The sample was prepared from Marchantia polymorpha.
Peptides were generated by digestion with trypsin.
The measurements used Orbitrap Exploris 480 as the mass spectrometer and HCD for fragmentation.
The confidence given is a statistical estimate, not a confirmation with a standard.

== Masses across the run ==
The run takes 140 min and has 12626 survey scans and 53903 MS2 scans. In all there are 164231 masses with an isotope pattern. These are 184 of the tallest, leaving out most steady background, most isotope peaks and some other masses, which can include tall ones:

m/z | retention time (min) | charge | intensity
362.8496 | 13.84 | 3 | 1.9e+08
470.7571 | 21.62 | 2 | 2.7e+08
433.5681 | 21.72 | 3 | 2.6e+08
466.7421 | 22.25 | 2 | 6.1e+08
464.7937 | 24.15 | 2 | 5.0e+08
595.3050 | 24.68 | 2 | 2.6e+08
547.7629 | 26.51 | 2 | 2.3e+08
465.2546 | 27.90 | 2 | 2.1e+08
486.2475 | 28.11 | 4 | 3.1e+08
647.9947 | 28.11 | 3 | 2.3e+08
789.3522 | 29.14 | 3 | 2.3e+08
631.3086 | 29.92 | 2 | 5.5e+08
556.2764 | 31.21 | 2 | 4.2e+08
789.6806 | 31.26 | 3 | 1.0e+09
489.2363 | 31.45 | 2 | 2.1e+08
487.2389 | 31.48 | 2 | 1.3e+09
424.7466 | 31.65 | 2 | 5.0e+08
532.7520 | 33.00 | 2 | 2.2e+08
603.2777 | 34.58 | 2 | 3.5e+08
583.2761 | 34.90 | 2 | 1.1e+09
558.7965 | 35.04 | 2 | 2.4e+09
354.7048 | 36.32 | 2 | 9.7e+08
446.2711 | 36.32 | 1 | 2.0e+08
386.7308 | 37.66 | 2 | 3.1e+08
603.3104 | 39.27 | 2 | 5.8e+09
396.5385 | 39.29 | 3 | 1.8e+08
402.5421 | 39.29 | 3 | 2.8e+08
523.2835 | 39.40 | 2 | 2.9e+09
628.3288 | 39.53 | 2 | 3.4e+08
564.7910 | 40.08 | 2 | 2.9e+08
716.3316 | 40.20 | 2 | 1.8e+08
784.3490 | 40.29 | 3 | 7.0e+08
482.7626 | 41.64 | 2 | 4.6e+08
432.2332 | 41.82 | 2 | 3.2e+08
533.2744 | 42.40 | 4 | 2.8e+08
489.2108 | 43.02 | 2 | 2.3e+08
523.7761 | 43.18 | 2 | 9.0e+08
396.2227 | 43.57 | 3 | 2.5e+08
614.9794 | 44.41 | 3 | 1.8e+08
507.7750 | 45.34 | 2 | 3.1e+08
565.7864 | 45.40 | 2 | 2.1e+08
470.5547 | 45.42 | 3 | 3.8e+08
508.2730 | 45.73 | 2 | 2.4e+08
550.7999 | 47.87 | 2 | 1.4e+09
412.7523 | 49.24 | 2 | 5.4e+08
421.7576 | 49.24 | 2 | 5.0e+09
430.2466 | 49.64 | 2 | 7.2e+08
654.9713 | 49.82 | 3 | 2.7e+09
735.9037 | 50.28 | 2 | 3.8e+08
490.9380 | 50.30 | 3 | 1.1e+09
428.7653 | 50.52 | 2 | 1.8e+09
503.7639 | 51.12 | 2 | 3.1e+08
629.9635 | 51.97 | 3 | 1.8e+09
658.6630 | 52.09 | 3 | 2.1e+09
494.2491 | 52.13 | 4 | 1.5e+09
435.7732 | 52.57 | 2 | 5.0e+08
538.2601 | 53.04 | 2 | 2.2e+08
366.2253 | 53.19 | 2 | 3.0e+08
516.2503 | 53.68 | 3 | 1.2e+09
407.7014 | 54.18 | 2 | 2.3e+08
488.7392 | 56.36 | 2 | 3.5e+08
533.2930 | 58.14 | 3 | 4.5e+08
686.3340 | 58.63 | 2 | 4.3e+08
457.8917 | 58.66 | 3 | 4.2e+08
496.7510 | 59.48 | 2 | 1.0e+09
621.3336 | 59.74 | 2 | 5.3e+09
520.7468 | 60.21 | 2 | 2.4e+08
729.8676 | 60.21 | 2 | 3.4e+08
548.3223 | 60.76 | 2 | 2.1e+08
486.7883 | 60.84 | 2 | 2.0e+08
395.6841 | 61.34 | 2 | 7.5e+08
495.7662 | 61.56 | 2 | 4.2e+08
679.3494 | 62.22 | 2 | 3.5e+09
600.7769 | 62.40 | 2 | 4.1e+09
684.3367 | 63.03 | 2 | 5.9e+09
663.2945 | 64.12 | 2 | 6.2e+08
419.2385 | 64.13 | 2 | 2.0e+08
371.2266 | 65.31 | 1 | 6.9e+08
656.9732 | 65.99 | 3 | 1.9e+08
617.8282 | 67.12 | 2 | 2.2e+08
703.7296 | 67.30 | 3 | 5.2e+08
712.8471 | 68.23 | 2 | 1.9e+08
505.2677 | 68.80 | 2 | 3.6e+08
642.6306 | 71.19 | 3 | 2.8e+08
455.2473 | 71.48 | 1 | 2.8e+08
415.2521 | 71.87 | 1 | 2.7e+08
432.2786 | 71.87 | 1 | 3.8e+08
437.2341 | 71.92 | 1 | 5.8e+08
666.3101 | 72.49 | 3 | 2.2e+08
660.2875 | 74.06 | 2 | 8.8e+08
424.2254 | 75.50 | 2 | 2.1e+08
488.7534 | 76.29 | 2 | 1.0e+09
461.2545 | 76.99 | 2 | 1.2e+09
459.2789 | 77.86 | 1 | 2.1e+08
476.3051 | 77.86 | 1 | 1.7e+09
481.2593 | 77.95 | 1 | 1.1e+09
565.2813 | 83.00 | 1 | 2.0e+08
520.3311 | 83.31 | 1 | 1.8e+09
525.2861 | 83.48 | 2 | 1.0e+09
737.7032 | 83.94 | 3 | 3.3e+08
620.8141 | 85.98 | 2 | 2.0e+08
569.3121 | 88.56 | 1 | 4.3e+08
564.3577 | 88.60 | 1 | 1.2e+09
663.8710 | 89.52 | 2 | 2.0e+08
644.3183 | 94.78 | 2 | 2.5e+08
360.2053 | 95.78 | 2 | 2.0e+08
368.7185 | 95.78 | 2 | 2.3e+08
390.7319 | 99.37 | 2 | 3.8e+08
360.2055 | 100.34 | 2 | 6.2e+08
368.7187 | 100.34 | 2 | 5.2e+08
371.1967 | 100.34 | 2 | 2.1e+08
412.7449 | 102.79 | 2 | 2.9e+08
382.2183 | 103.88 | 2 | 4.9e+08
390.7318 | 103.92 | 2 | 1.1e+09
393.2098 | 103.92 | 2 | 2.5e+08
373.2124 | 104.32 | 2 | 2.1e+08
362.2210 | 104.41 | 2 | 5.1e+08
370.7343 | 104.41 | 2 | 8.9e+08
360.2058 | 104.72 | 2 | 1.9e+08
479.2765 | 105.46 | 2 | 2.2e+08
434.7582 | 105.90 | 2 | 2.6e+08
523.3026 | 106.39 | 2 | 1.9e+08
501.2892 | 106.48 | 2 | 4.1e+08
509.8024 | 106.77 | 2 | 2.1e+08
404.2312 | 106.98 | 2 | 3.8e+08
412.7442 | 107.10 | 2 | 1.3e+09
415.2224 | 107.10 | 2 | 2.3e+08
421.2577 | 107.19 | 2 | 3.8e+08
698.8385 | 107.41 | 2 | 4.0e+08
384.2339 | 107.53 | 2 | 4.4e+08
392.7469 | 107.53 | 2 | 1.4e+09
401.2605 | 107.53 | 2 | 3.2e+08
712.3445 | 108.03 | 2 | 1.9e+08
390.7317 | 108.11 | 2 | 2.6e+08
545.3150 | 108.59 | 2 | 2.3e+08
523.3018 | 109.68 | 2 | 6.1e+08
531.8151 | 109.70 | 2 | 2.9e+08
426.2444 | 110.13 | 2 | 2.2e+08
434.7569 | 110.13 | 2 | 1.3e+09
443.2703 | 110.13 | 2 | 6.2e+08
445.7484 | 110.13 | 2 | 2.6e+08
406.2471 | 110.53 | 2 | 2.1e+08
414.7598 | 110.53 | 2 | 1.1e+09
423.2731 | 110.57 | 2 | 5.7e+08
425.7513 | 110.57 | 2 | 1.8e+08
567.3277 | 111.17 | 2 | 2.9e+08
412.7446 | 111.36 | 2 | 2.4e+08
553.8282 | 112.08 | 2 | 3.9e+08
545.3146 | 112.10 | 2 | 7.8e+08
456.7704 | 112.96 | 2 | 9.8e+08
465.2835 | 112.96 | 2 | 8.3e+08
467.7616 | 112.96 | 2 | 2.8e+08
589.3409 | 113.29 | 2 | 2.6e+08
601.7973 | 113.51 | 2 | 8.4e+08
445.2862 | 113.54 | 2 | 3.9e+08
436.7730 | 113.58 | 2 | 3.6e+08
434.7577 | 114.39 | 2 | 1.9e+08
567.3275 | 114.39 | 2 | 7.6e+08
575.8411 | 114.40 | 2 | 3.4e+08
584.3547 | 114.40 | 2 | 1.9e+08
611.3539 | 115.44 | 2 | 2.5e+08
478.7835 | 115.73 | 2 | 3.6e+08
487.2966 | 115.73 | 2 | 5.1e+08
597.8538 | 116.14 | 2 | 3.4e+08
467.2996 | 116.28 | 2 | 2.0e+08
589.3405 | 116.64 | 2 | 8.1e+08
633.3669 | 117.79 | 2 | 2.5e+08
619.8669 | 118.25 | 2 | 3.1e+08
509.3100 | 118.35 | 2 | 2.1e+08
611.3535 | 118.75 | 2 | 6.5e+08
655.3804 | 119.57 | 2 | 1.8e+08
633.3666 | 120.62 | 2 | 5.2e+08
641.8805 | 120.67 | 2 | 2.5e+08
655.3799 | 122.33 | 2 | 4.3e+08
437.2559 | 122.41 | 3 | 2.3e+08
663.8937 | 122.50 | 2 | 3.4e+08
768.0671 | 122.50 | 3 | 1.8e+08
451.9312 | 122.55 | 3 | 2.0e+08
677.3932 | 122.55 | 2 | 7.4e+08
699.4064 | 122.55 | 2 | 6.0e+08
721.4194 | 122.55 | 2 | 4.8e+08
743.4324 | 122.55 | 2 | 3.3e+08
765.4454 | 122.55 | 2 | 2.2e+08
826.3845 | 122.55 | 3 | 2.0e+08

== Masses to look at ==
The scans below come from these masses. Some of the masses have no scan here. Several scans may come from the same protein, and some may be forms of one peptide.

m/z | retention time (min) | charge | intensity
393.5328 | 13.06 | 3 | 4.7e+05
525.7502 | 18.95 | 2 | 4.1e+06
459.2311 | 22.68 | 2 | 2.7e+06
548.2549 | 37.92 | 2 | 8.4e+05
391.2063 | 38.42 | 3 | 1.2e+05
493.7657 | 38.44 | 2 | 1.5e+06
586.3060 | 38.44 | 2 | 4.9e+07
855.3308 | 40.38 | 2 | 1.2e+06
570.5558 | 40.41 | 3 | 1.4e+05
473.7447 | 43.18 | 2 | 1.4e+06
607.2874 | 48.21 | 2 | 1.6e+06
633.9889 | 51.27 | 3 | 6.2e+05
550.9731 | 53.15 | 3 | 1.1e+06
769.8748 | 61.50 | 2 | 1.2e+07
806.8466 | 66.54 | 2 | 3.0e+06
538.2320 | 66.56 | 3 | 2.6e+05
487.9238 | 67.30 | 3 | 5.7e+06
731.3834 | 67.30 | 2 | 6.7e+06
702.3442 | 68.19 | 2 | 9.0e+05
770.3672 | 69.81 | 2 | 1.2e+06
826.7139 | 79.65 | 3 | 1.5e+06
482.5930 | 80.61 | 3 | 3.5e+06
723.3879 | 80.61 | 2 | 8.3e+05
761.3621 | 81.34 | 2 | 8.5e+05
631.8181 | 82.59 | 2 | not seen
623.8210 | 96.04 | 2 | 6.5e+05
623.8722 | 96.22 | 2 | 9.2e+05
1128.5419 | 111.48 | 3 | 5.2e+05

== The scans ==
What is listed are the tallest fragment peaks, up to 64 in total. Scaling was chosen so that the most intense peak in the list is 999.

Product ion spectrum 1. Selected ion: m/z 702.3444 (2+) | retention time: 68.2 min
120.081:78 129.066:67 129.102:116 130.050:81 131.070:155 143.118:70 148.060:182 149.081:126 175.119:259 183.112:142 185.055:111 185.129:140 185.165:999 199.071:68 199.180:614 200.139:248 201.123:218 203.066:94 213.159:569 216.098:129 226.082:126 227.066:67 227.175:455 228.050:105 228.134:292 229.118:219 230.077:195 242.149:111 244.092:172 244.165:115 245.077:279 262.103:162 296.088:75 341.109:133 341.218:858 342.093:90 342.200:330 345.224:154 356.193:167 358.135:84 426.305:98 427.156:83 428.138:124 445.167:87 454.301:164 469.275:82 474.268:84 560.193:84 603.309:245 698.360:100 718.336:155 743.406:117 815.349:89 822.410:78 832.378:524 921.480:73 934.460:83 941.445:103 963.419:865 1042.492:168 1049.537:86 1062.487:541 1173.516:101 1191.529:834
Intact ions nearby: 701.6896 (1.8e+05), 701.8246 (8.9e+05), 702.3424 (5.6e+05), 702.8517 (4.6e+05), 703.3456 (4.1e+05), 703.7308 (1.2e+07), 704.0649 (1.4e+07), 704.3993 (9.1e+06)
Interpreted peaks: y1 +R 175.119; y3 +GL 345.224; y4 +E 474.268; y5 +E 603.309; y6 +D 718.336; y7 +N 832.378; y8 +M 963.419; y9 +V 1062.487; y10 +E 1191.529; b2 +LV 213.159; b3 +E 342.200; y7-NH3 815.349; y10-H2O 1173.516; a2 185.165; int. VE-CO 201.123; int. DE-H2O 227.066; int. VE 229.118; int. ND 230.077; int. DE 245.077
Proposed peptide: LVEVMNDEEGLR
ID confidence: confident
Other candidates: none found
From: QLQ domain-containing protein (Mp_6g01160, A0AAF6BMA9)

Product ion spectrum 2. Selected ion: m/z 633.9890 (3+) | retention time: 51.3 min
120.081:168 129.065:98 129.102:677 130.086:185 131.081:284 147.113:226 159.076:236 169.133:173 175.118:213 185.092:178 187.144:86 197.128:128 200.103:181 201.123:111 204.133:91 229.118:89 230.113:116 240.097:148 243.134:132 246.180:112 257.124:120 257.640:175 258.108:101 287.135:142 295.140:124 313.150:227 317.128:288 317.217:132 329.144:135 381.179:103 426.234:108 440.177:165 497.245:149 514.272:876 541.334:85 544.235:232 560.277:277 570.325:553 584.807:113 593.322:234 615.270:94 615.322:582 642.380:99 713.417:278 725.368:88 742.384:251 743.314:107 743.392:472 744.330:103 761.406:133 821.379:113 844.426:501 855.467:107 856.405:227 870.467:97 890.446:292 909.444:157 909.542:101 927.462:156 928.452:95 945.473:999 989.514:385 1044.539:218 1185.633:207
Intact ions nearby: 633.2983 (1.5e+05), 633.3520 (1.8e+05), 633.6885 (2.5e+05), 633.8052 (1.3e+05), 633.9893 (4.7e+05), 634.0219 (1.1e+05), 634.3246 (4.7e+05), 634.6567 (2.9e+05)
Interpreted peaks: y1 +R 175.118; y4 +PQN 514.272; y4++ 257.640; y5 +T 615.322; y7 +TQ 844.426; y8 +T 945.473; y9 +V 1044.539; b2 +SA 159.076; b3 +Q 287.135; b5 +QE 544.235; b6 +A 615.270; y4-NH3 497.245; y6-H2O 725.368; y8-H2O 927.462; y8-NH3 928.452; a2 131.081; int. AQ 200.103; int. VT 201.123; int. TQ 230.113; int. QE-H2O 240.097; int. QQ 257.124; int. QE 258.108; int. QEA 329.144
Proposed peptide: SAQQEAQLVTTQTPQNR
ID confidence: confident
Other candidates: none found
From: QLQ domain-containing protein (Mp_6g01160, A0AAF6BMA9)

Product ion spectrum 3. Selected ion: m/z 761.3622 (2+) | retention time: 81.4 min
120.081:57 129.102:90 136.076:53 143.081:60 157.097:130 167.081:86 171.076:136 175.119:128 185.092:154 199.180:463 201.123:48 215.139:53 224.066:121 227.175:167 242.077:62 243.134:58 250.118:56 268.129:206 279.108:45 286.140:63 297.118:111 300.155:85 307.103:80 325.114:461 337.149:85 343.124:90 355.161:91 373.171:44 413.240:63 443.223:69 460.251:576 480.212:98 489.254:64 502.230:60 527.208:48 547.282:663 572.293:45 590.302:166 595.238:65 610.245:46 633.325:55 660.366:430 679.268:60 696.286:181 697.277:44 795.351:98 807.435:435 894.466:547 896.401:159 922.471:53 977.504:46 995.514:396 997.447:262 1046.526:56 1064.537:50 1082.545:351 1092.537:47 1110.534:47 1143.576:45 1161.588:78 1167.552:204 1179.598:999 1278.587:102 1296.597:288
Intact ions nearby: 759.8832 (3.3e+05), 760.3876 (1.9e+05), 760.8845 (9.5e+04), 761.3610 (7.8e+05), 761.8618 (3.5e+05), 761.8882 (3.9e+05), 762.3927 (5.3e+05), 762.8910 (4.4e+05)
Interpreted peaks: y1 +R 175.119; y4 +PST 460.251; y5 +S 547.282; y6 +L 660.366; y7 +F 807.435; y8 +S 894.466; y9 +T 995.514; y10 +S 1082.545; y11 +P 1179.598; y11++ 590.302; b3 +GN[Ammonia-loss]S 242.077; b4 +T 343.124; b6 +PS 527.208; y4-NH3 443.223; y9-H2O 977.504; y9-H2O++ 489.254; y10-H2O 1064.537; y11-H2O 1161.588; b3-H2O 224.066; b4-H2O 325.114; b7-H2O 610.245; b8-H2O 697.277; int. PS-CO 157.097; int. PS-H2O 167.081; int. PS 185.092; int. LS 201.123; int. STP-H2O 268.129; int. STP 286.140; int. STPS 373.171; int. PSTSFL 633.325; Imm-F 120.081
Proposed peptide: GN[Ammonia-loss]STPSTSFLSPSTR
ID confidence: likely
Other candidates: none found
From: QLQ domain-containing protein (Mp_6g01160, A0AAF6BMA9), if the peptide is right

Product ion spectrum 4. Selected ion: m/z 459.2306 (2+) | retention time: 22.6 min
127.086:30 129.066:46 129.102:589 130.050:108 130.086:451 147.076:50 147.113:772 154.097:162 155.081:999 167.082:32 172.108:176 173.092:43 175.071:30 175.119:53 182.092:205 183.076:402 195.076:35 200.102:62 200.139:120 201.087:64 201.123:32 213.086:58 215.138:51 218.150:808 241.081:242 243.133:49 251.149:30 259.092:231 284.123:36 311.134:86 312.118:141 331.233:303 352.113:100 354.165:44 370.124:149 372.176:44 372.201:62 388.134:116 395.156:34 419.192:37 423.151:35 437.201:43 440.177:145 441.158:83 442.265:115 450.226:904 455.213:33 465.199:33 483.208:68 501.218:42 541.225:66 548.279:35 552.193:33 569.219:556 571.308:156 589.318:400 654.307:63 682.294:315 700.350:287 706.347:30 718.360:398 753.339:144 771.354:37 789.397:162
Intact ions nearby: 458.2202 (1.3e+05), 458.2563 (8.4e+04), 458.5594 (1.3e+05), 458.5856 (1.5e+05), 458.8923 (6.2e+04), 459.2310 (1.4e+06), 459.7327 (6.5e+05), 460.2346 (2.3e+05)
Interpreted peaks: y1 +K 147.113; y2 +A 218.150; y3 +L 331.233; y5 +EE 589.318; y6 +E 718.360; y7 +A 789.397; b2 +QA 200.102; b7 771.354; y1-H2O 129.102; y1-NH3 130.086; y2-H2O 200.139; y2-NH3 201.123; y4-H2O 442.265; y5-H2O 571.308; y6-H2O 700.350; b2-H2O 182.092; b2-NH3 183.076; b3-H2O 311.134; b3-NH3 312.118; b4-H2O 440.177; b4-NH3 441.158; b5-H2O 569.219; b7-H2O 753.339; a2 172.108; precursor-H2O++ 450.226; int. AE-CO 173.092; int. AE 201.087; int. EL-CO 215.138; int. EE-H2O 241.081; int. EL 243.133; int. EE 259.092; int. EEL-H2O 354.165; int. EEE-H2O 370.124; int. EEL 372.176; int. EEE 388.134; int. EEEL 501.218
Proposed peptide: QAEEELAK
ID confidence: confident
Other candidates: none found
From: QLQ domain-containing protein (Mp_6g01160, A0AAF6BMA9)

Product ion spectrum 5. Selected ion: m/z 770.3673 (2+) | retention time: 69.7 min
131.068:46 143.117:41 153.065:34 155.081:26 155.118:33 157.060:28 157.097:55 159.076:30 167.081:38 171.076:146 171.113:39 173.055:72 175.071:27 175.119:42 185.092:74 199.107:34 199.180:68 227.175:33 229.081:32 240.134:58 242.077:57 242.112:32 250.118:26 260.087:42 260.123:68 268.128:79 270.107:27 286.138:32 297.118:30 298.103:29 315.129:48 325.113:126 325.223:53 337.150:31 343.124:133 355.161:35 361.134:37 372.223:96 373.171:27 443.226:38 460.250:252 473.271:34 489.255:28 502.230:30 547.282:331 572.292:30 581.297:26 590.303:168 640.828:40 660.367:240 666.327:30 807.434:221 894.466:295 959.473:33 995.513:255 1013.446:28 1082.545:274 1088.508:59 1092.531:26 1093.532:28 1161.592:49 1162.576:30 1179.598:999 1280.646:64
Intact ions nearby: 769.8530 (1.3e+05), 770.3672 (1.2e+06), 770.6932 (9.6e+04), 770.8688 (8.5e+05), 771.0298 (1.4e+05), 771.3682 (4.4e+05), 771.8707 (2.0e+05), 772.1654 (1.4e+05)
Interpreted peaks: y1 +R 175.119; y4 +PST 460.250; y5 +S 547.282; y6 +L 660.367; y7 +F 807.434; y8 +S 894.466; y9 +T 995.513; y10 +S 1082.545; y11 +P 1179.598; y11++ 590.303; y12 +T 1280.646; y12++ 640.828; b2 +GN[Deamidated] 173.055; b3 +S 260.087; b4 +T 361.134; y4-NH3 443.226; y9-H2O++ 489.255; y11-H2O 1161.592; y11-NH3 1162.576; y11-H2O++ 581.297; b3-H2O 242.077; b4-H2O 343.124; int. PS-CO 157.097; int. PS-H2O 167.081; int. TP-CO 171.113; int. PS 185.092; int. TP 199.107; int. STP-H2O 268.128; int. STP 286.138; int. STPS 373.171
Proposed peptide: GN[Deamidated]STPSTSFLSPSTR
ID confidence: confident
Other candidates: none found
From: QLQ domain-containing protein (Mp_6g01160, A0AAF6BMA9)

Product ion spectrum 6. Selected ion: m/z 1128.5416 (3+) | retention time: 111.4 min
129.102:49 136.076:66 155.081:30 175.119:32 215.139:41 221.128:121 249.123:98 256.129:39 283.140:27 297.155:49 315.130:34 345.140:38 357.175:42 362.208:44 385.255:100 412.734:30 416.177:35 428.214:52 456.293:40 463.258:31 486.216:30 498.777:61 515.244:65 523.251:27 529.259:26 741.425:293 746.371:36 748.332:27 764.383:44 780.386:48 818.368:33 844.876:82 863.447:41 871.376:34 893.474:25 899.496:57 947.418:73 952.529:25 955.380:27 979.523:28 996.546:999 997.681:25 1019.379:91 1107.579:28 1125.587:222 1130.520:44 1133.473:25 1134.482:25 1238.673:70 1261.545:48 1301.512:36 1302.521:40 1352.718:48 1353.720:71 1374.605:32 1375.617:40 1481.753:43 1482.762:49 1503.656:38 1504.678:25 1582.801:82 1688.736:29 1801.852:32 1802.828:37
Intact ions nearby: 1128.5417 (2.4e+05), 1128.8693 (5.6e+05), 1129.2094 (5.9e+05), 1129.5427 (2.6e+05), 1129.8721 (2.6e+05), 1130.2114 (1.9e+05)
Interpreted peaks: y1 +R 175.119; y3 +PI 385.255; y4 +A 456.293; y7 +PST 741.425; y9 +GT 899.496; y10 +P 996.546; y10++ 498.777; y11 +E 1125.587; y12 +L 1238.673; y13 +N 1352.718; y14 +E 1481.753; y15 +T 1582.801; b4 416.177; b5 +V 515.244; b8 +TMA 818.368; b9 +E 947.418; b11 +GE 1133.473; b12 +Q 1261.545; b13 +L 1374.605; b14 +E 1503.656; b16 +NA 1688.736; b16++ 844.876; b17 +L 1801.852; y7-H2O++ 362.208; y8-H2O++ 412.734; y10-NH3 979.523; y11-H2O 1107.579; b3-H2O 283.140; b5-H2O++ 249.123; int. PG 155.081; int. LT 215.139; int. PGT 256.129; int. GEQ 315.130; int. TEN 345.140; int. LEN 357.175; int. GEQL 428.214; int. ENLE 486.216; b11 isotope 1134.482; y13 isotope 1353.720; b13 isotope 1375.617; y14 isotope 1482.762
Proposed peptide: DKGDVTMAEGEQLENALTENLEPGTPSTAPIR
ID confidence: confident
Other candidates: none found
From: a variant or close relative of QLQ domain-containing protein (Mp_6g01160, A0AAF6BMA9)

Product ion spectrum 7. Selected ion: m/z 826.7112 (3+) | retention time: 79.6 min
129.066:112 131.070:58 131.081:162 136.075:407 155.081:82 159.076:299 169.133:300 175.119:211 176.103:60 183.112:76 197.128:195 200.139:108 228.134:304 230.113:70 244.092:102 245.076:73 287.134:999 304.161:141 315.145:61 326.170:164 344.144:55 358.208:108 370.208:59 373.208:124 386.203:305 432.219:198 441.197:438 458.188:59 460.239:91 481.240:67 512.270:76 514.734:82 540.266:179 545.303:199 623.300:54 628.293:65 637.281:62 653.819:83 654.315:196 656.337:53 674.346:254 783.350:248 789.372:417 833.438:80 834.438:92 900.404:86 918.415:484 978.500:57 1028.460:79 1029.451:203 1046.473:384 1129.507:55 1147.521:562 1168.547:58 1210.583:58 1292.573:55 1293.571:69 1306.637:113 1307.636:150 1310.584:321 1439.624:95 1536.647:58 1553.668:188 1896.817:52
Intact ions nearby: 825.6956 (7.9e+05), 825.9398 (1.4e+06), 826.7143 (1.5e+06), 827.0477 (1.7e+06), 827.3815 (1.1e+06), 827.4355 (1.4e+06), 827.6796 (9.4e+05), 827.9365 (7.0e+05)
Interpreted peaks: y1 +R 175.119; y2 +E 304.161; y3 +Q 432.219; y4 +L 545.303; y5 +E 674.346; y6 +D 789.372; y7 +E 918.415; y8 +Q 1046.473; y9 +T 1147.521; y10 +Y 1310.584; y11 +E 1439.624; y12 +N 1553.668; y15 +EDV 1896.817; b2 +SA 159.076; b3 +Q 287.134; b4 +V 386.203; b11 1168.547; y5-H2O 656.337; y7-H2O 900.404; y8-H2O 1028.460; y8-NH3 1029.451; y8-H2O++ 514.734; y9-H2O 1129.507; y10-H2O 1292.573; y12-NH3 1536.647; a2 131.081; a4 358.208; int. VP-CO 169.133; int. VP 197.128; int. QV-CO 200.139; int. QV 228.134; int. TQ 230.113; int. NE 244.092; int. ED 245.076; int. PVE 326.170; int. VED 344.144; int. PVED 441.197; int. EDVN 458.188; int. PVEDV 540.266; Imm-Y 136.075; y10-H2O isotope 1293.571
Proposed peptide: SAQVPVEDVNEYTQEDELQER
ID confidence: confident
Other candidates: none found
From: QLQ domain-containing protein (Mp_6g01160, A0AAF6BMA9)

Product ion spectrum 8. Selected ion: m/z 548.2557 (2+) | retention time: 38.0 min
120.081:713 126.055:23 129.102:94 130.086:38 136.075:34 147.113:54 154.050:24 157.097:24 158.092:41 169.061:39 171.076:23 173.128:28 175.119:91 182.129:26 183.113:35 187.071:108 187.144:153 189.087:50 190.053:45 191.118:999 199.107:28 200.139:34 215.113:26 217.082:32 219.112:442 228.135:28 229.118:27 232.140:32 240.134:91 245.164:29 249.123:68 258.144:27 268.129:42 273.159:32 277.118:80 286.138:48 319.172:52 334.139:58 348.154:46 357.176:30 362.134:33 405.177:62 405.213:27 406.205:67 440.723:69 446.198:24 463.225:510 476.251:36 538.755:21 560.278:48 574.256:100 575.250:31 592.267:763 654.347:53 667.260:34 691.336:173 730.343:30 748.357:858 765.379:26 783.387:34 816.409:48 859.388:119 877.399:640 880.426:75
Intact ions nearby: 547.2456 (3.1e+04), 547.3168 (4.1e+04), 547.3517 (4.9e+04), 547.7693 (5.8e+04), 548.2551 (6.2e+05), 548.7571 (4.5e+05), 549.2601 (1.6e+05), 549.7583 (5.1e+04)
Interpreted peaks: y1 +R 175.119; y2 +G 232.140; y3 +S 319.172; y4 +S 406.205; y5 +G 463.225; y6 +E 592.267; y7 +V 691.336; y8 +G 748.357; y9 +E 877.399; b2 +AF 219.112; b3 +E 348.154; b4 +G 405.177; y1-NH3 158.092; y2-NH3 215.113; y5-NH3 446.198; y6-H2O 574.256; y8-H2O 730.343; y9-H2O 859.388; a2 191.118; int. GV-CO 129.102; int. GV 157.097; int. EG-H2O 169.061; int. EG 187.071; int. VE 229.118; int. FE-CO 249.123; int. EGV-H2O 268.129; int. FE 277.118; int. EGV 286.138; int. FEG 334.139; Imm-F 120.081
Proposed peptide: AFEGVEGSSGR
ID confidence: confident
Other candidates: none found
From: QLQ domain-containing protein (Mp_6g01160, A0AAF6BMA9)

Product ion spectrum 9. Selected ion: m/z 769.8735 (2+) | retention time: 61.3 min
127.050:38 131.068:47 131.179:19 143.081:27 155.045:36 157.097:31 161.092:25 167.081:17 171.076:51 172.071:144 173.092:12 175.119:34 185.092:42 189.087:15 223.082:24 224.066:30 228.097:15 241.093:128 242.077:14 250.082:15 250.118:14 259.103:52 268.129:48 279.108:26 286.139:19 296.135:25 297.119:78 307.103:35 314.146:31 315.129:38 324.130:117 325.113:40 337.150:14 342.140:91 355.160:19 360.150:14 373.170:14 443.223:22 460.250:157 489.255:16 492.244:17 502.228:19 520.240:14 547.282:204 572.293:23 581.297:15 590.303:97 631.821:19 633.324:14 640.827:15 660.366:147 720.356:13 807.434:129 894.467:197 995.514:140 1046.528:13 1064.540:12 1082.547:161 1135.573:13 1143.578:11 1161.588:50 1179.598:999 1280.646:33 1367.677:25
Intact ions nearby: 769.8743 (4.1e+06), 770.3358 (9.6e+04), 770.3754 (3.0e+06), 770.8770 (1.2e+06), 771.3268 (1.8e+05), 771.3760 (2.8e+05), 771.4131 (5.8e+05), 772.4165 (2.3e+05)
Against scan 5, this peptide measures about 0.99 Da lighter. Recurring here: that scan's y7, y8, y9, y10, y11, y11++, y12 and y12++. Shifted by that mass: that scan's b2 to 172.071, b3 to 259.103, b4 to 360.150.
Interpreted peaks: y1 +R 175.119; y4 +PST 460.250; y5 +S 547.282; y6 +L 660.366; y7 +F 807.434; y8 +S 894.467; y9 +T 995.514; y10 +S 1082.547; y11 +P 1179.598; y11++ 590.303; y12 +T 1280.646; y12++ 640.827; y13 +S 1367.677; b2 +GN 172.071; b3 +S 259.103; b4 +T 360.150; y4-NH3 443.223; y9-H2O++ 489.255; y10-H2O 1064.540; y11-H2O 1161.588; y11-H2O++ 581.297; y12-H2O++ 631.821; b2-NH3 155.045; b3-H2O 241.093; b3-NH3 242.077; b4-H2O 342.140; int. PS-CO 157.097; int. ST-CO 161.092; int. PS-H2O 167.081; int. ST-H2O 171.076; int. PS 185.092; int. ST 189.087; int. STP-H2O 268.129; int. STP 286.139; int. STPS 373.170; int. PSTSF 520.240; int. PSTSFL 633.324
Proposed peptide: GNSTPSTSFLSPSTR
ID confidence: confident
Other candidates: none found
From: QLQ domain-containing protein (Mp_6g01160, A0AAF6BMA9)

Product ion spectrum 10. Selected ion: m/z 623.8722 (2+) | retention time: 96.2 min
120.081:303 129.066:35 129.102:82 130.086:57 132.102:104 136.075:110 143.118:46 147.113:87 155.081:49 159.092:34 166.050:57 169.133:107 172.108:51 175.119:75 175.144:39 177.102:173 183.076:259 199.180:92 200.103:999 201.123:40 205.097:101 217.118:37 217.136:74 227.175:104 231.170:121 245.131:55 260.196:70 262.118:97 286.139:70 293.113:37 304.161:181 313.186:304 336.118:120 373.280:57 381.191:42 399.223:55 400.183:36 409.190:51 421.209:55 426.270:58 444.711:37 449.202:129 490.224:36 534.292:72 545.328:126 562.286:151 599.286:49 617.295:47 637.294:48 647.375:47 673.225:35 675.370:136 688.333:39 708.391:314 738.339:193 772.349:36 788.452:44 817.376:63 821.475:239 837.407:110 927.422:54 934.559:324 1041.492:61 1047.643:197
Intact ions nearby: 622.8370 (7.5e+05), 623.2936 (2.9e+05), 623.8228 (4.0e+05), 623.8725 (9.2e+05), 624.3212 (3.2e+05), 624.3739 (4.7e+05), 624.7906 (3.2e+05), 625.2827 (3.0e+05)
Interpreted peaks: y1 +K 147.113; y2 +I 260.196; y3 +L 373.280; y5 +GD 545.328; y6 +Y 708.391; y7 +I 821.475; y8 +L 934.559; y9 +I 1047.643; b2 +AQ 200.103; b3 +I 313.186; b4 +L 426.270; y1-H2O 129.102; y1-NH3 130.086; b2-NH3 183.076; a2 172.108; int. IL-CO 199.180; int. IL 227.175; int. GDL 286.139; int. YGD 336.118; int. GDLI 399.223; int. IYGD 449.202; Imm-Y 136.075
Proposed peptide: AQILIYGDLIK
ID confidence: confident
Other candidates: none found
From: QLQ domain-containing protein (Mp_6g01160, A0AAF6BMA9)
Apparently also in the isolation window: GFGFVTFADER [z=2] - y1 175.119; b2 205.097; b3 262.118; y2 304.161; b4 409.190; y4 490.224; y5 637.294; y6 738.339; y7 837.407; y9 1041.492

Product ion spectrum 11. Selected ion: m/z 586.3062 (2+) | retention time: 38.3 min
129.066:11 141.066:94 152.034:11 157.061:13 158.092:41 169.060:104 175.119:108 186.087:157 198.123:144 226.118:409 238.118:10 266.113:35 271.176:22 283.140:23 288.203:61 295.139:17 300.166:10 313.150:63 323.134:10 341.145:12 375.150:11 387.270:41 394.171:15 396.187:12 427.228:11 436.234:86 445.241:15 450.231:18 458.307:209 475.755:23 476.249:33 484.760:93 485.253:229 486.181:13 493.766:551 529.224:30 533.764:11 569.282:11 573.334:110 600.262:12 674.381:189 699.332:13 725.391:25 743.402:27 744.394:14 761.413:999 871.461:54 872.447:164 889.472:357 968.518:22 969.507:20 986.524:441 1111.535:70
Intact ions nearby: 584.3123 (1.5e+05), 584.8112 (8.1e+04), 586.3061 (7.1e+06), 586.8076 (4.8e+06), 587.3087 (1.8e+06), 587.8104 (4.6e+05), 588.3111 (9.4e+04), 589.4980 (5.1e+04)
Interpreted peaks: y1 +R 175.119; y2 +L 288.203; y3 +V 387.270; y4 +A 458.307; y5 +D 573.334; y6 +T 674.381; y7 +S 761.413; y8 +Q 889.472; y8++ 445.241; y9 +P 986.524; y9++ 493.766; b2 +AN 186.087; b3 +P 283.140; y2-NH3 271.176; y7-H2O 743.402; y8-H2O 871.461; y8-NH3 872.447; y8-H2O++ 436.234; y9-H2O 968.518; y9-NH3 969.507; y9-H2O++ 484.760; y9-NH3++ 485.253; b2-NH3 169.060; b3-NH3 266.113; b4-NH3 394.171; a2 158.092; int. PQ-CO 198.123; int. PQ 226.118; int. PQS-H2O 295.139; int. PQS 313.150; int. STDA 375.150; int. PQSTD 529.224; int. PQSTDA 600.262
Proposed peptide: ANPQSTDAVLR
ID confidence: confident
Other candidates: none found
From: QLQ domain-containing protein (Mp_6g01160, A0AAF6BMA9)

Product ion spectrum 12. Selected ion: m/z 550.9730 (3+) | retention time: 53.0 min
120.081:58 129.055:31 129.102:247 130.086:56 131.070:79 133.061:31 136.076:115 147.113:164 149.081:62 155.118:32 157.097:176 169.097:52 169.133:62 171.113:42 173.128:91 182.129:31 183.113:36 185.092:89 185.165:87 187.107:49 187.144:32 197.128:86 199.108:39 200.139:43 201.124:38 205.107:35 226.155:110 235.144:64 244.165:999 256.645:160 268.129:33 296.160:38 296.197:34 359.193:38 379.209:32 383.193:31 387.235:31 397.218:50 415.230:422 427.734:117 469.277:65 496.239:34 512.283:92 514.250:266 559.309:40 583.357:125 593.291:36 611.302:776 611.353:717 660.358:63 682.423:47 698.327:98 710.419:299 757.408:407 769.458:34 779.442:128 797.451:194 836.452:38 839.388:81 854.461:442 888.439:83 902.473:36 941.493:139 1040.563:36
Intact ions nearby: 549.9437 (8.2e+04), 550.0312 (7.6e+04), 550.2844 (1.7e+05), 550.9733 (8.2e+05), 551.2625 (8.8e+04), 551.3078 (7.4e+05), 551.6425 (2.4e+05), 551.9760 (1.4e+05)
Interpreted peaks: y1 +K 147.113; y2 +P 244.165; y3 +D 359.193; y5 +SL 559.309; y6 +T 660.358; y7 +P 757.408; y7++ 379.209; y8 +P 854.461; y8++ 427.734; y9 +S 941.493; y10 +V 1040.563; b5 415.230; b6 +P 512.283; b6++ 256.645; b7 +V 611.353; b8 +V 710.419; b9 +S 797.451; y1-H2O 129.102; y1-NH3 130.086; y2-H2O 226.155; y8-H2O 836.452; b2-NH3 169.097; b5-H2O 397.218; b9-H2O 779.442; a5 387.235; a7 583.357; a8 682.423; a9 769.458; int. SP-CO 157.097; int. PV-CO 169.133; int. PT-CO 171.113; int. SL-CO 173.128; int. SL-H2O 183.113; int. SP 185.092; int. VS 187.107; int. PV 197.128; int. PT 199.108; int. SL 201.124; int. PPT 296.160; int. PVV 296.197; int. SPPT 383.193; int. PTSLD 514.250; int. PPTSLD 611.302
Proposed peptide: KGSAAPVVSPPTSLDPK
ID confidence: confident
Other candidates: none found
From: QLQ domain-containing protein (Mp_6g01160, A0AAF6BMA9)

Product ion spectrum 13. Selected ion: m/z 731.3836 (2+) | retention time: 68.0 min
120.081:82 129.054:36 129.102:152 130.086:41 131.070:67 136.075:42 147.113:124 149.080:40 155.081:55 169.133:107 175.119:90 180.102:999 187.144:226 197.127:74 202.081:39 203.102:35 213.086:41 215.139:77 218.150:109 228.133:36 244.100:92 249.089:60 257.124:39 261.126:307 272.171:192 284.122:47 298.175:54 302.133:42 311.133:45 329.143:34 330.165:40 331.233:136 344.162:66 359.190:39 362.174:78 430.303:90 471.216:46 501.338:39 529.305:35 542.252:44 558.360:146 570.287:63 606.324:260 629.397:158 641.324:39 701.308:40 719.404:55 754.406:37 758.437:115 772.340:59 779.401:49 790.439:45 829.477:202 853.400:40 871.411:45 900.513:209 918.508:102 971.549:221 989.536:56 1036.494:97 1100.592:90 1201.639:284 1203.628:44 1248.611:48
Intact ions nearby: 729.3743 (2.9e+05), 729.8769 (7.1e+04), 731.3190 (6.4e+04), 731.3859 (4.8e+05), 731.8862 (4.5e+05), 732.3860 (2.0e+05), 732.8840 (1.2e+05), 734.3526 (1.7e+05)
Interpreted peaks: y1 +K 147.113; y2 +A 218.150; y3 +L 331.233; y4 +V 430.303; y5 +A 501.338; y6 +G 558.360; y7 +A 629.397; y8 +E 758.437; y9 +A 829.477; y10 +A 900.513; y11 +A 971.549; y12 +E 1100.592; y13 +T 1201.639; b2 +LM[Oxidation] 261.126; b3 +T 362.174; y1-H2O 129.102; y1-NH3 130.086; b2-CH4SO 197.127; b3-CH4SO 298.175; b3-H2O 344.162; int. GAV 228.133; int. TEA-H2O 284.122; int. TEA 302.133; int. AEAG 329.143
Proposed peptide: LM[Oxidation]TEAAAEAGAVLAK
ID confidence: confident
Other candidates: none found
From: QLQ domain-containing protein (Mp_6g01160, A0AAF6BMA9)

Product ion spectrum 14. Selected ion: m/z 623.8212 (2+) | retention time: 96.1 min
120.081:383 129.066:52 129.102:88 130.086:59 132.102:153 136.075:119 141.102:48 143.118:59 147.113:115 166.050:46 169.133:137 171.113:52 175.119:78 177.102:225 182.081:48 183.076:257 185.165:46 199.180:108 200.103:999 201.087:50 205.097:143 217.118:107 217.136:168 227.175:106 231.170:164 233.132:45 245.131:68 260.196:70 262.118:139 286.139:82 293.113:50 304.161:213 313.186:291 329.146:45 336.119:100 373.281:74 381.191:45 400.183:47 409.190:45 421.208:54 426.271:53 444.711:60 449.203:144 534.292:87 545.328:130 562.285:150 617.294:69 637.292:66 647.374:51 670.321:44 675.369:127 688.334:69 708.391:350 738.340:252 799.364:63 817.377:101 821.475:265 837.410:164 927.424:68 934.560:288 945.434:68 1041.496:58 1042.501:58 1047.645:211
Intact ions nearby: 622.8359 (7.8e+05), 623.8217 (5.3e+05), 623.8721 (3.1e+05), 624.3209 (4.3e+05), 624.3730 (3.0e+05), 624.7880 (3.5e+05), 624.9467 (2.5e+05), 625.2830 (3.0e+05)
Interpreted peaks: y1 +L 132.102; y2 +V 231.170; b2 +LM 245.131; b6 617.294; b7 +A 688.334; b8 +E 817.377; b10 +AG 945.434; b7-H2O 670.321; b8-H2O 799.364; b10-H2O 927.424; a2 217.136
Proposed peptide: LMTEAAAEAGAVL
ID confidence: probable
Other candidates: none found
From: QLQ domain-containing protein (Mp_6g01160, A0AAF6BMA9)

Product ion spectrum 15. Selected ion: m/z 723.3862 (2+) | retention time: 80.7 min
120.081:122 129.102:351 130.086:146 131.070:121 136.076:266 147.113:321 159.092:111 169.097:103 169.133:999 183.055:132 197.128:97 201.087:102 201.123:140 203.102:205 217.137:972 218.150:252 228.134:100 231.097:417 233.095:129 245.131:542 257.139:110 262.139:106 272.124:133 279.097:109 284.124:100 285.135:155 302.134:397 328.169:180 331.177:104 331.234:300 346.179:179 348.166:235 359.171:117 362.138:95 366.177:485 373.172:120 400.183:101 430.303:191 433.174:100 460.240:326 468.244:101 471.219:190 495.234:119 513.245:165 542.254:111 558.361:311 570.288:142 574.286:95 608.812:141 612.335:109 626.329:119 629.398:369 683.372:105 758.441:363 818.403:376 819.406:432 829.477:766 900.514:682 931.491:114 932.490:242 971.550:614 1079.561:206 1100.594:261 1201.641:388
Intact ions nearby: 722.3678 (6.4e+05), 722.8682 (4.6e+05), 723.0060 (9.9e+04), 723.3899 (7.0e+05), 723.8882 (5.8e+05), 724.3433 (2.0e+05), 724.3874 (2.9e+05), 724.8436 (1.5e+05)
Relative to scan 13, the neutral mass is about 15.99 Da lighter. The peaks in common include that scan's y6, y7, y8, y9, y10, y11, y12 and y13. Shifted by that mass: scan 13's b2 to 245.131, b3 to 346.179.
Interpreted peaks: y1 +K 147.113; y2 +A 218.150; y3 +L 331.234; y4 +V 430.303; y6 +GA 558.361; y7 +A 629.398; y8 +E 758.441; y9 +A 829.477; y10 +A 900.514; y11 +A 971.550; y12 +E 1100.594; y13 +T 1201.641; b2 +LM 245.131; b3 +T 346.179; y1-H2O 129.102; y1-NH3 130.086; y2-NH3 201.123; b3-H2O 328.169; a2 217.137; int. EA 201.087; int. TE-CO 203.102; int. GAV 228.134; int. TE 231.097; int. MT 233.095; int. EAA 272.124; int. TEA-H2O 284.124; int. TEA 302.134; int. MTE 362.138; int. TEAA 373.172; int. MTEA 433.174
Proposed peptide: LMTEAAAEAGAVLAK
ID confidence: confident
Other candidates: none found
From: QLQ domain-containing protein (Mp_6g01160, A0AAF6BMA9)

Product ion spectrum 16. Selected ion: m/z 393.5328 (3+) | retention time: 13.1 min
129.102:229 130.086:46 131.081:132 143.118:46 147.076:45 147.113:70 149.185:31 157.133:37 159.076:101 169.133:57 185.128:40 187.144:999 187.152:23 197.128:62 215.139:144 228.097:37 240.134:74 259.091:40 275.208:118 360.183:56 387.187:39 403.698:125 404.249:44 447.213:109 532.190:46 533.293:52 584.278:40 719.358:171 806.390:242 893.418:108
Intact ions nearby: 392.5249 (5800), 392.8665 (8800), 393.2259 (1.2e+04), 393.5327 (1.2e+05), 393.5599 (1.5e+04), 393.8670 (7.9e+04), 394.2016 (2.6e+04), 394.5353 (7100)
Interpreted peaks: y1 +K 147.113; y2 +K 275.208; y3 +E 404.249; y4 +E 533.293; y6 +GE 719.358; y6++ 360.183; y7 +S 806.390; y7++ 403.698; y8 +S 893.418; y8++ 447.213; b2 +TL 215.139; y1-H2O 129.102; y1-NH3 130.086; b2-H2O 197.128; a2 187.144; int. AS-CO 131.081; int. LA-CO 157.133; int. AS 159.076; int. LA 185.128; int. EE 259.091; int. EEK 387.187
Proposed peptide: TLASSGEEEKK
ID confidence: confident
Other candidates: none found
From: QLQ domain-containing protein (Mp_6g01160, A0AAF6BMA9)

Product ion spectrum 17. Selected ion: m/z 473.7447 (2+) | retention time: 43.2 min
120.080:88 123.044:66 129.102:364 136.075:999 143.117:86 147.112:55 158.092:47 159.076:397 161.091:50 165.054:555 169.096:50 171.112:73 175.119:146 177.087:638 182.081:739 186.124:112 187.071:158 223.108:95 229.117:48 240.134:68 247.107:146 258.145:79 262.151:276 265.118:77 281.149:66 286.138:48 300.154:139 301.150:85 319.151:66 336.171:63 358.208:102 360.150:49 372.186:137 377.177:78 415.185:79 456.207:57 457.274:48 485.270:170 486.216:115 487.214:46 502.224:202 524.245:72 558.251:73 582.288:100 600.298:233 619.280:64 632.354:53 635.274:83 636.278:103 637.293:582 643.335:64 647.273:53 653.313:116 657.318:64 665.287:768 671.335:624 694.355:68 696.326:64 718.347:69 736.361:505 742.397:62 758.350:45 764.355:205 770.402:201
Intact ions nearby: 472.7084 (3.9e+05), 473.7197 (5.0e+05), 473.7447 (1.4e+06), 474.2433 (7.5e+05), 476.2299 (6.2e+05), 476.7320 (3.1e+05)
Interpreted peaks: y2 +AS 177.087; b2 +GK 186.124; b3 +D 301.150; b4 +A 372.186; b5 +L 485.270; b6 +D 600.298; b7 +A 671.335; b7++ 336.171; b8 +V 770.402; y2-H2O 159.076; y3-H2O 258.145; b2-NH3 169.096; b6-H2O 582.288; a5 457.274; a7 643.335; int. DAV 286.138; int. DAL 300.154; int. DALD 415.185
Proposed peptide: GKDALDAVAS
ID confidence: confident
Other candidates: none found
From: QLQ domain-containing protein (Mp_6g01160, A0AAF6BMA9)

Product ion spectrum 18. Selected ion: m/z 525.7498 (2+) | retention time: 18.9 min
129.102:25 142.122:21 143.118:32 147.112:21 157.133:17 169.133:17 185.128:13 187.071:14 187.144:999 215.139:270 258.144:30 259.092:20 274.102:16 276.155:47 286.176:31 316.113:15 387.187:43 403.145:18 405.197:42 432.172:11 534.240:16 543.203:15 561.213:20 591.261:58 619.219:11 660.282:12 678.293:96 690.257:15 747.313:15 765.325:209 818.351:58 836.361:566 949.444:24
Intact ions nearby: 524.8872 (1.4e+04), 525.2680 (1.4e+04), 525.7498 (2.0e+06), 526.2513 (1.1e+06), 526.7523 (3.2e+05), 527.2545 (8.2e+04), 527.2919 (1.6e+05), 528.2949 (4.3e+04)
Relative to scan 16, this peptide measures about 128.09 Da lighter. Shared peaks include that scan's b2 and y1. Shifted by that mass: that scan's y3 to 276.155 (y2 here), y4 to 405.197 (y3 here), y6 to 591.261 (y5 here), y7 to 678.293 (y6 here), y8 to 765.325 (y7 here).
Interpreted peaks: y1 +K 147.112; y2 +E 276.155; y3 +E 405.197; y4 +E 534.240; y5 +G 591.261; y6 +S 678.293; y7 +S 765.325; y8 +A 836.361; y9 +L 949.444; b2 +TL 215.139; b3 +A 286.176; y1-H2O 129.102; y2-H2O 258.144; y3-H2O 387.187; y6-H2O 660.282; y7-H2O 747.313; y8-H2O 818.351; a2 187.144; int. LA-CO 157.133; int. LA 185.128; int. GE 187.071; int. EE 259.092; int. SGE 274.102; int. GEE 316.113; int. SGEE 403.145
Proposed peptide: TLASSGEEEK
ID confidence: confident
Other candidates: none found
From: QLQ domain-containing protein (Mp_6g01160, A0AAF6BMA9)

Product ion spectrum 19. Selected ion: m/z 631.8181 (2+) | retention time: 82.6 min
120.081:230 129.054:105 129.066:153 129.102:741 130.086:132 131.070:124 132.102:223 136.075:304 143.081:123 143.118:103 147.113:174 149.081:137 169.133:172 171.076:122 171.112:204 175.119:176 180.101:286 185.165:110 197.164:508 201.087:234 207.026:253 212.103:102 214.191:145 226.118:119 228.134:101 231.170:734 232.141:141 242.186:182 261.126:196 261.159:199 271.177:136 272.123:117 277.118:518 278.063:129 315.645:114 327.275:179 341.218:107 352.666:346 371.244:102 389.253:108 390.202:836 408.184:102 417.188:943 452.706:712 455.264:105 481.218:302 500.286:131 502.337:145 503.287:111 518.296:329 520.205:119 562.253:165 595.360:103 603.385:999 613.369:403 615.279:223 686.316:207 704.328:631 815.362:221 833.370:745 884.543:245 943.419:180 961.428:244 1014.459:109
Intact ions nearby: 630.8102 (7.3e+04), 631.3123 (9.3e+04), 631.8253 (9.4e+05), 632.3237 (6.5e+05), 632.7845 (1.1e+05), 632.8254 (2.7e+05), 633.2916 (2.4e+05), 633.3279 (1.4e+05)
Compared with scan 14, this peptide measures about 15.99 Da heavier. The peaks in common include scan 14's y1 and y2. Moved by the same mass: that scan's b2 to 261.126, b7 to 704.328, b8 to 833.370, b10 to 961.428.
Interpreted peaks: y1 +L 132.102; y2 +V 231.170; b2 +LM[Oxidation] 261.126; b5 +TEA 562.253; b7 +AA 704.328; b8 +E 833.370; b10 +AG 961.428; y4-H2O 341.218; b6-H2O 615.279; b7-H2O 686.316; b8-H2O 815.362; b10-H2O 943.419; b11-H2O 1014.459; int. GAV 228.134; int. EAA 272.123
Proposed peptide: LM[Oxidation]TEAAAEAGAVL
ID confidence: confident
Other candidates: none found
From: QLQ domain-containing protein (Mp_6g01160, A0AAF6BMA9)

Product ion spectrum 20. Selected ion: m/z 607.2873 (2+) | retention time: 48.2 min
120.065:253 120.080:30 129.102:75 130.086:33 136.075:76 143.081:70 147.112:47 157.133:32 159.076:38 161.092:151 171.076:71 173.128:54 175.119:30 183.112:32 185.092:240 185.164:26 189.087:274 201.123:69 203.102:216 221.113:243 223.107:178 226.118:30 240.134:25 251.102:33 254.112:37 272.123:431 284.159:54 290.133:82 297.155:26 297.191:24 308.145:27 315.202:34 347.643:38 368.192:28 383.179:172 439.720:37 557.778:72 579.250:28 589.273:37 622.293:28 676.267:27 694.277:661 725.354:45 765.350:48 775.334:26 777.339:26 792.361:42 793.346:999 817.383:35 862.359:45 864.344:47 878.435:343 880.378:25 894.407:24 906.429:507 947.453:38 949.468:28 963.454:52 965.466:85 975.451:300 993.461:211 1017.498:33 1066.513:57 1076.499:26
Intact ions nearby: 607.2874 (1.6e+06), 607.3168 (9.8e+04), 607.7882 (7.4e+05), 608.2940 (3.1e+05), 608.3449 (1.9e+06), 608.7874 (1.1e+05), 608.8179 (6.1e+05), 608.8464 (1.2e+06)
Interpreted peaks: y1 +T 120.065; y2 +T 221.113; y3 +S 308.145; b2 +SY 251.102; b5 +GRD 579.250; b5++ 290.133; b6 +D 694.277; b6++ 347.643; b7 +V 793.346; b8 +I 906.429; b9 +S 993.461; y2-H2O 203.102; b6-H2O 676.267; b7-H2O 775.334; b9-H2O 975.451; b10-H2O 1076.499; a2 223.107; a7 765.350; a8 878.435; a9 965.466; int. ST-CO 161.092; int. ST-H2O 171.076; int. IS-CO 173.128; int. IS-H2O 183.112; int. ST 189.087; int. IS 201.123; Imm-Y 136.075
Proposed peptide: SYGRDDVISTT
ID confidence: confident
Other candidates: none found
From: QLQ domain-containing protein (Mp_6g01160, A0AAF6BMA9)

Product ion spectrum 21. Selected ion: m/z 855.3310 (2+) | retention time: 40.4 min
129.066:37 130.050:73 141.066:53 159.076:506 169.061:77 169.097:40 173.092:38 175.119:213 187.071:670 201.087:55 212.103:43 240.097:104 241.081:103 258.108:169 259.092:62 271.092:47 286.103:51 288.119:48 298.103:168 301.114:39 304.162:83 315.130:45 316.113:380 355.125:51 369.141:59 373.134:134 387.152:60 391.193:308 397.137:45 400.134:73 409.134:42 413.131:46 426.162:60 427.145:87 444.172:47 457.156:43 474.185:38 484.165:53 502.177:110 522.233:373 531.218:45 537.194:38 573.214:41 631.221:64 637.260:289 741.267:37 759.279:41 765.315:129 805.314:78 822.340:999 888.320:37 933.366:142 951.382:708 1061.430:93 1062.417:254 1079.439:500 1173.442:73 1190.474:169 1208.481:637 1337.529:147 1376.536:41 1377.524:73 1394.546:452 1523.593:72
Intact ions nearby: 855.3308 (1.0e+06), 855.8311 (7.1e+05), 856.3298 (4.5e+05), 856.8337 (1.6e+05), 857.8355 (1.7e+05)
Interpreted peaks: y1 +R 175.119; y2 +E 304.162; y3 +S 391.193; y4 +M 522.233; y5 +D 637.260; y6 +Q 765.315; y7 +G 822.340; y8 +E 951.382; y9 +Q 1079.439; y10 +E 1208.481; y11 +E 1337.529; y12 +G 1394.546; y13 +E 1523.593; b2 +DA 187.071; b3 +E 316.113; b4 +G 373.134; b5 +E 502.177; b6 +E 631.221; b7 +Q 759.279; b8 +E 888.320; y7-NH3 805.314; y8-H2O 933.366; y9-H2O 1061.430; y9-NH3 1062.417; y9-H2O++ 531.218; y10-H2O 1190.474; y12-H2O 1376.536; y12-NH3 1377.524; b2-H2O 169.061; b3-H2O 298.103; b4-H2O 355.125; b5-H2O 484.165; b7-H2O 741.267; a2 159.076; a3 288.119; a5 474.185; int. AE-CO 173.092; int. AE 201.087; int. EQ-H2O 240.097; int. EE-H2O 241.081; int. EQ 258.108; int. EE 259.092; int. GQD 301.114; int. QEG 315.130; int. EEQ-H2O 369.141; int. EEQ 387.152; int. GEEQ 444.172
Proposed peptide: DAEGEEQEGQDMSER
ID confidence: confident
Other candidates: none found
From: QLQ domain-containing protein (Mp_6g01160, A0AAF6BMA9)

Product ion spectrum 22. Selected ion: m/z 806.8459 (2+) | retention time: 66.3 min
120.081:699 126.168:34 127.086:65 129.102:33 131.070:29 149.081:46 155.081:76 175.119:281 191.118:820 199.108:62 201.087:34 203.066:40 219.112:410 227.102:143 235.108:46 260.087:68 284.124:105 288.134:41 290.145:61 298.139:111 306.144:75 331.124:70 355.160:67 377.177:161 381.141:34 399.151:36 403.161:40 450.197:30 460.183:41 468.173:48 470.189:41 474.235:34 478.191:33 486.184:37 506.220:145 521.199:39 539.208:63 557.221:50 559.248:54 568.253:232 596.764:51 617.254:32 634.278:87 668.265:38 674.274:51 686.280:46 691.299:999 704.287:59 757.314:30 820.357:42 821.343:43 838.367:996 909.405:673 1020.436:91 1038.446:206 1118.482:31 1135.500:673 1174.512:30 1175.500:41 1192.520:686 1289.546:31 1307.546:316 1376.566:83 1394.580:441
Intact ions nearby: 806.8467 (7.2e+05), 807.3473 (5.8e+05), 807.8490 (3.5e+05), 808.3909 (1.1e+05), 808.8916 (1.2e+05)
Interpreted peaks: y1 +R 175.119; y2 +D 290.145; y3 +S 377.177; y4 +E 506.220; y5 +Q 634.278; y6 +G 691.299; y7 +F 838.367; y8 +A 909.405; y9 +E 1038.446; y10 +P 1135.500; y10++ 568.253; y11 +G 1192.520; y11++ 596.764; y12 +D 1307.546; y13 +S 1394.580; b2 +AF 219.112; b3 +S 306.144; b5 +DG 478.191; b7 +PE 704.287; y5-NH3 617.254; y6-NH3 674.274; y7-H2O 820.357; y7-NH3 821.343; y9-H2O 1020.436; y10-NH3 1118.482; y10-H2O++ 559.248; y11-H2O 1174.512; y11-NH3 1175.500; y12-H2O 1289.546; y13-H2O 1376.566; b3-H2O 288.134; b4-H2O 403.161; b5-H2O 460.183; b7-H2O 686.280; b8-H2O 757.314; a2 191.118; a5 450.197; int. GP-CO 127.086; int. GP 155.081; int. PE-CO 199.108; int. EA 201.087; int. SD 203.066; int. PE 227.102; int. FS 235.108; int. SDG 260.087; int. GPE 284.124; int. PEA 298.139; int. GPEA 355.160; int. DGPE 399.151; Imm-F 120.081
Proposed peptide: AFSDGPEAFGQESDR
ID confidence: confident
Other candidates: none found
From: QLQ domain-containing protein (Mp_6g01160, A0AAF6BMA9)

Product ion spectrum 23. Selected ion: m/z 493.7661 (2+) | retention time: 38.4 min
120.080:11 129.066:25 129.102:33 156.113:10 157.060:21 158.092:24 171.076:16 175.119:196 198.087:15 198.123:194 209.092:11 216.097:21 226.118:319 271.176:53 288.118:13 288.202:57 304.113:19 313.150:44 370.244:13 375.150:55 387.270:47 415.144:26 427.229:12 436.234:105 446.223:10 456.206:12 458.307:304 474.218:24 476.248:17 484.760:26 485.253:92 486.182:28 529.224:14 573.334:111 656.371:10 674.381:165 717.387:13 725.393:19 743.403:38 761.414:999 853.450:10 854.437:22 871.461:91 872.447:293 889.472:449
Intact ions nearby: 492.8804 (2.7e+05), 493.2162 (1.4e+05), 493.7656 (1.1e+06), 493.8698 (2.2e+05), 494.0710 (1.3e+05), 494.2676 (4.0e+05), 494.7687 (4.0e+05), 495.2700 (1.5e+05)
Relative to scan 11, this peptide measures about 185.08 Da lighter. The two peak together, so the shorter may have broken off the longer in the ion source. Shared peaks include scan 11's y1, y2, y3, y4, y5, y6, y7 and y8.
Interpreted peaks: y1 +R 175.119; y2 +L 288.202; y3 +V 387.270; y4 +A 458.307; y5 +D 573.334; y6 +T 674.381; y7 +S 761.414; y8 +Q 889.472; b2 +PQ 226.118; b3 +S 313.150; b5 +TD 529.224; y1-NH3 158.092; y2-NH3 271.176; y3-NH3 370.244; y6-H2O 656.371; y7-H2O 743.403; y8-H2O 871.461; y8-NH3 872.447; y8-H2O++ 436.234; b2-NH3 209.092; a2 198.123; precursor-H2O++ 484.760; precursor-NH3++ 485.253; int. QS-H2O 198.087; int. QS 216.097; int. TDA 288.118; int. STD 304.113; int. STDA 375.150
Proposed peptide: PQSTDAVLR
ID confidence: confident
Other candidates: none found
From: QLQ domain-containing protein (Mp_6g01160, A0AAF6BMA9)

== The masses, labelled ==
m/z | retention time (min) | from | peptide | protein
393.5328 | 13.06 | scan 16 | TLASSGEEEKK | QLQ domain-containing protein (A0AAF6BMA9)
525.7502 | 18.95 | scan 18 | TLASSGEEEK | QLQ domain-containing protein (A0AAF6BMA9)
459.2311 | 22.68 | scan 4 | QAEEELAK | QLQ domain-containing protein (A0AAF6BMA9)
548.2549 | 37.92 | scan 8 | AFEGVEGSSGR | QLQ domain-containing protein (A0AAF6BMA9)
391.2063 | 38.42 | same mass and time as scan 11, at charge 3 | ANPQSTDAVLR | QLQ domain-containing protein (A0AAF6BMA9)
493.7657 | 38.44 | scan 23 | PQSTDAVLR | QLQ domain-containing protein (A0AAF6BMA9)
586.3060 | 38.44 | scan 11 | ANPQSTDAVLR | QLQ domain-containing protein (A0AAF6BMA9)
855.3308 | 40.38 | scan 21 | DAEGEEQEGQDMSER | QLQ domain-containing protein (A0AAF6BMA9)
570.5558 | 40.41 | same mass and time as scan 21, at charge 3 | DAEGEEQEGQDMSER | QLQ domain-containing protein (A0AAF6BMA9)
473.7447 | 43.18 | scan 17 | GKDALDAVAS | QLQ domain-containing protein (A0AAF6BMA9)
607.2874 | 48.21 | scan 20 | SYGRDDVISTT | QLQ domain-containing protein (A0AAF6BMA9)
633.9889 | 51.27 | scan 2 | SAQQEAQLVTTQTPQNR | QLQ domain-containing protein (A0AAF6BMA9)
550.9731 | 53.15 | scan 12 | KGSAAPVVSPPTSLDPK | QLQ domain-containing protein (A0AAF6BMA9)
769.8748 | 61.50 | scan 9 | GNSTPSTSFLSPSTR | QLQ domain-containing protein (A0AAF6BMA9)
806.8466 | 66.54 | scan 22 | AFSDGPEAFGQESDR | QLQ domain-containing protein (A0AAF6BMA9)
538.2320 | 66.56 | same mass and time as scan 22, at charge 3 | AFSDGPEAFGQESDR | QLQ domain-containing protein (A0AAF6BMA9)
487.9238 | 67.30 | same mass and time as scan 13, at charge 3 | LM[Oxidation]TEAAAEAGAVLAK | QLQ domain-containing protein (A0AAF6BMA9)
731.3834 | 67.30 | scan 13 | LM[Oxidation]TEAAAEAGAVLAK | QLQ domain-containing protein (A0AAF6BMA9)
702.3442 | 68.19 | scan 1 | LVEVMNDEEGLR | QLQ domain-containing protein (A0AAF6BMA9)
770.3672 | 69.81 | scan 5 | GN[Deamidated]STPSTSFLSPSTR | QLQ domain-containing protein (A0AAF6BMA9)
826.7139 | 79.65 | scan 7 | SAQVPVEDVNEYTQEDELQER | QLQ domain-containing protein (A0AAF6BMA9)
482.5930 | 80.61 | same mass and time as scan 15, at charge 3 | LMTEAAAEAGAVLAK | QLQ domain-containing protein (A0AAF6BMA9)
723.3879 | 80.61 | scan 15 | LMTEAAAEAGAVLAK | QLQ domain-containing protein (A0AAF6BMA9)
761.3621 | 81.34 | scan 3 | GN[Ammonia-loss]STPSTSFLSPSTR (uncertain) | QLQ domain-containing protein (A0AAF6BMA9), if the peptide is right
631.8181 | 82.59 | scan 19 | LM[Oxidation]TEAAAEAGAVL | QLQ domain-containing protein (A0AAF6BMA9)
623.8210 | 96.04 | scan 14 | LMTEAAAEAGAVL | QLQ domain-containing protein (A0AAF6BMA9)
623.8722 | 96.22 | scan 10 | AQILIYGDLIK | QLQ domain-containing protein (A0AAF6BMA9)
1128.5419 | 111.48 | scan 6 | DKGDVTMAEGEQLENALTENLEPGTPSTAPIR | a variant or close relative of QLQ domain-containing protein (A0AAF6BMA9)

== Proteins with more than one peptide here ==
- Scans 1, 2, 4, 5, 6, 7, 8, 9, 10, 11, 12, 13, 14, 15, 16, 17, 18, 19, 20, 21, 22 and 23: 19 peptides of QLQ domain-containing protein (Mp_6g01160, A0AAF6BMA9) or of its close relatives. Scan 3 may belong here too.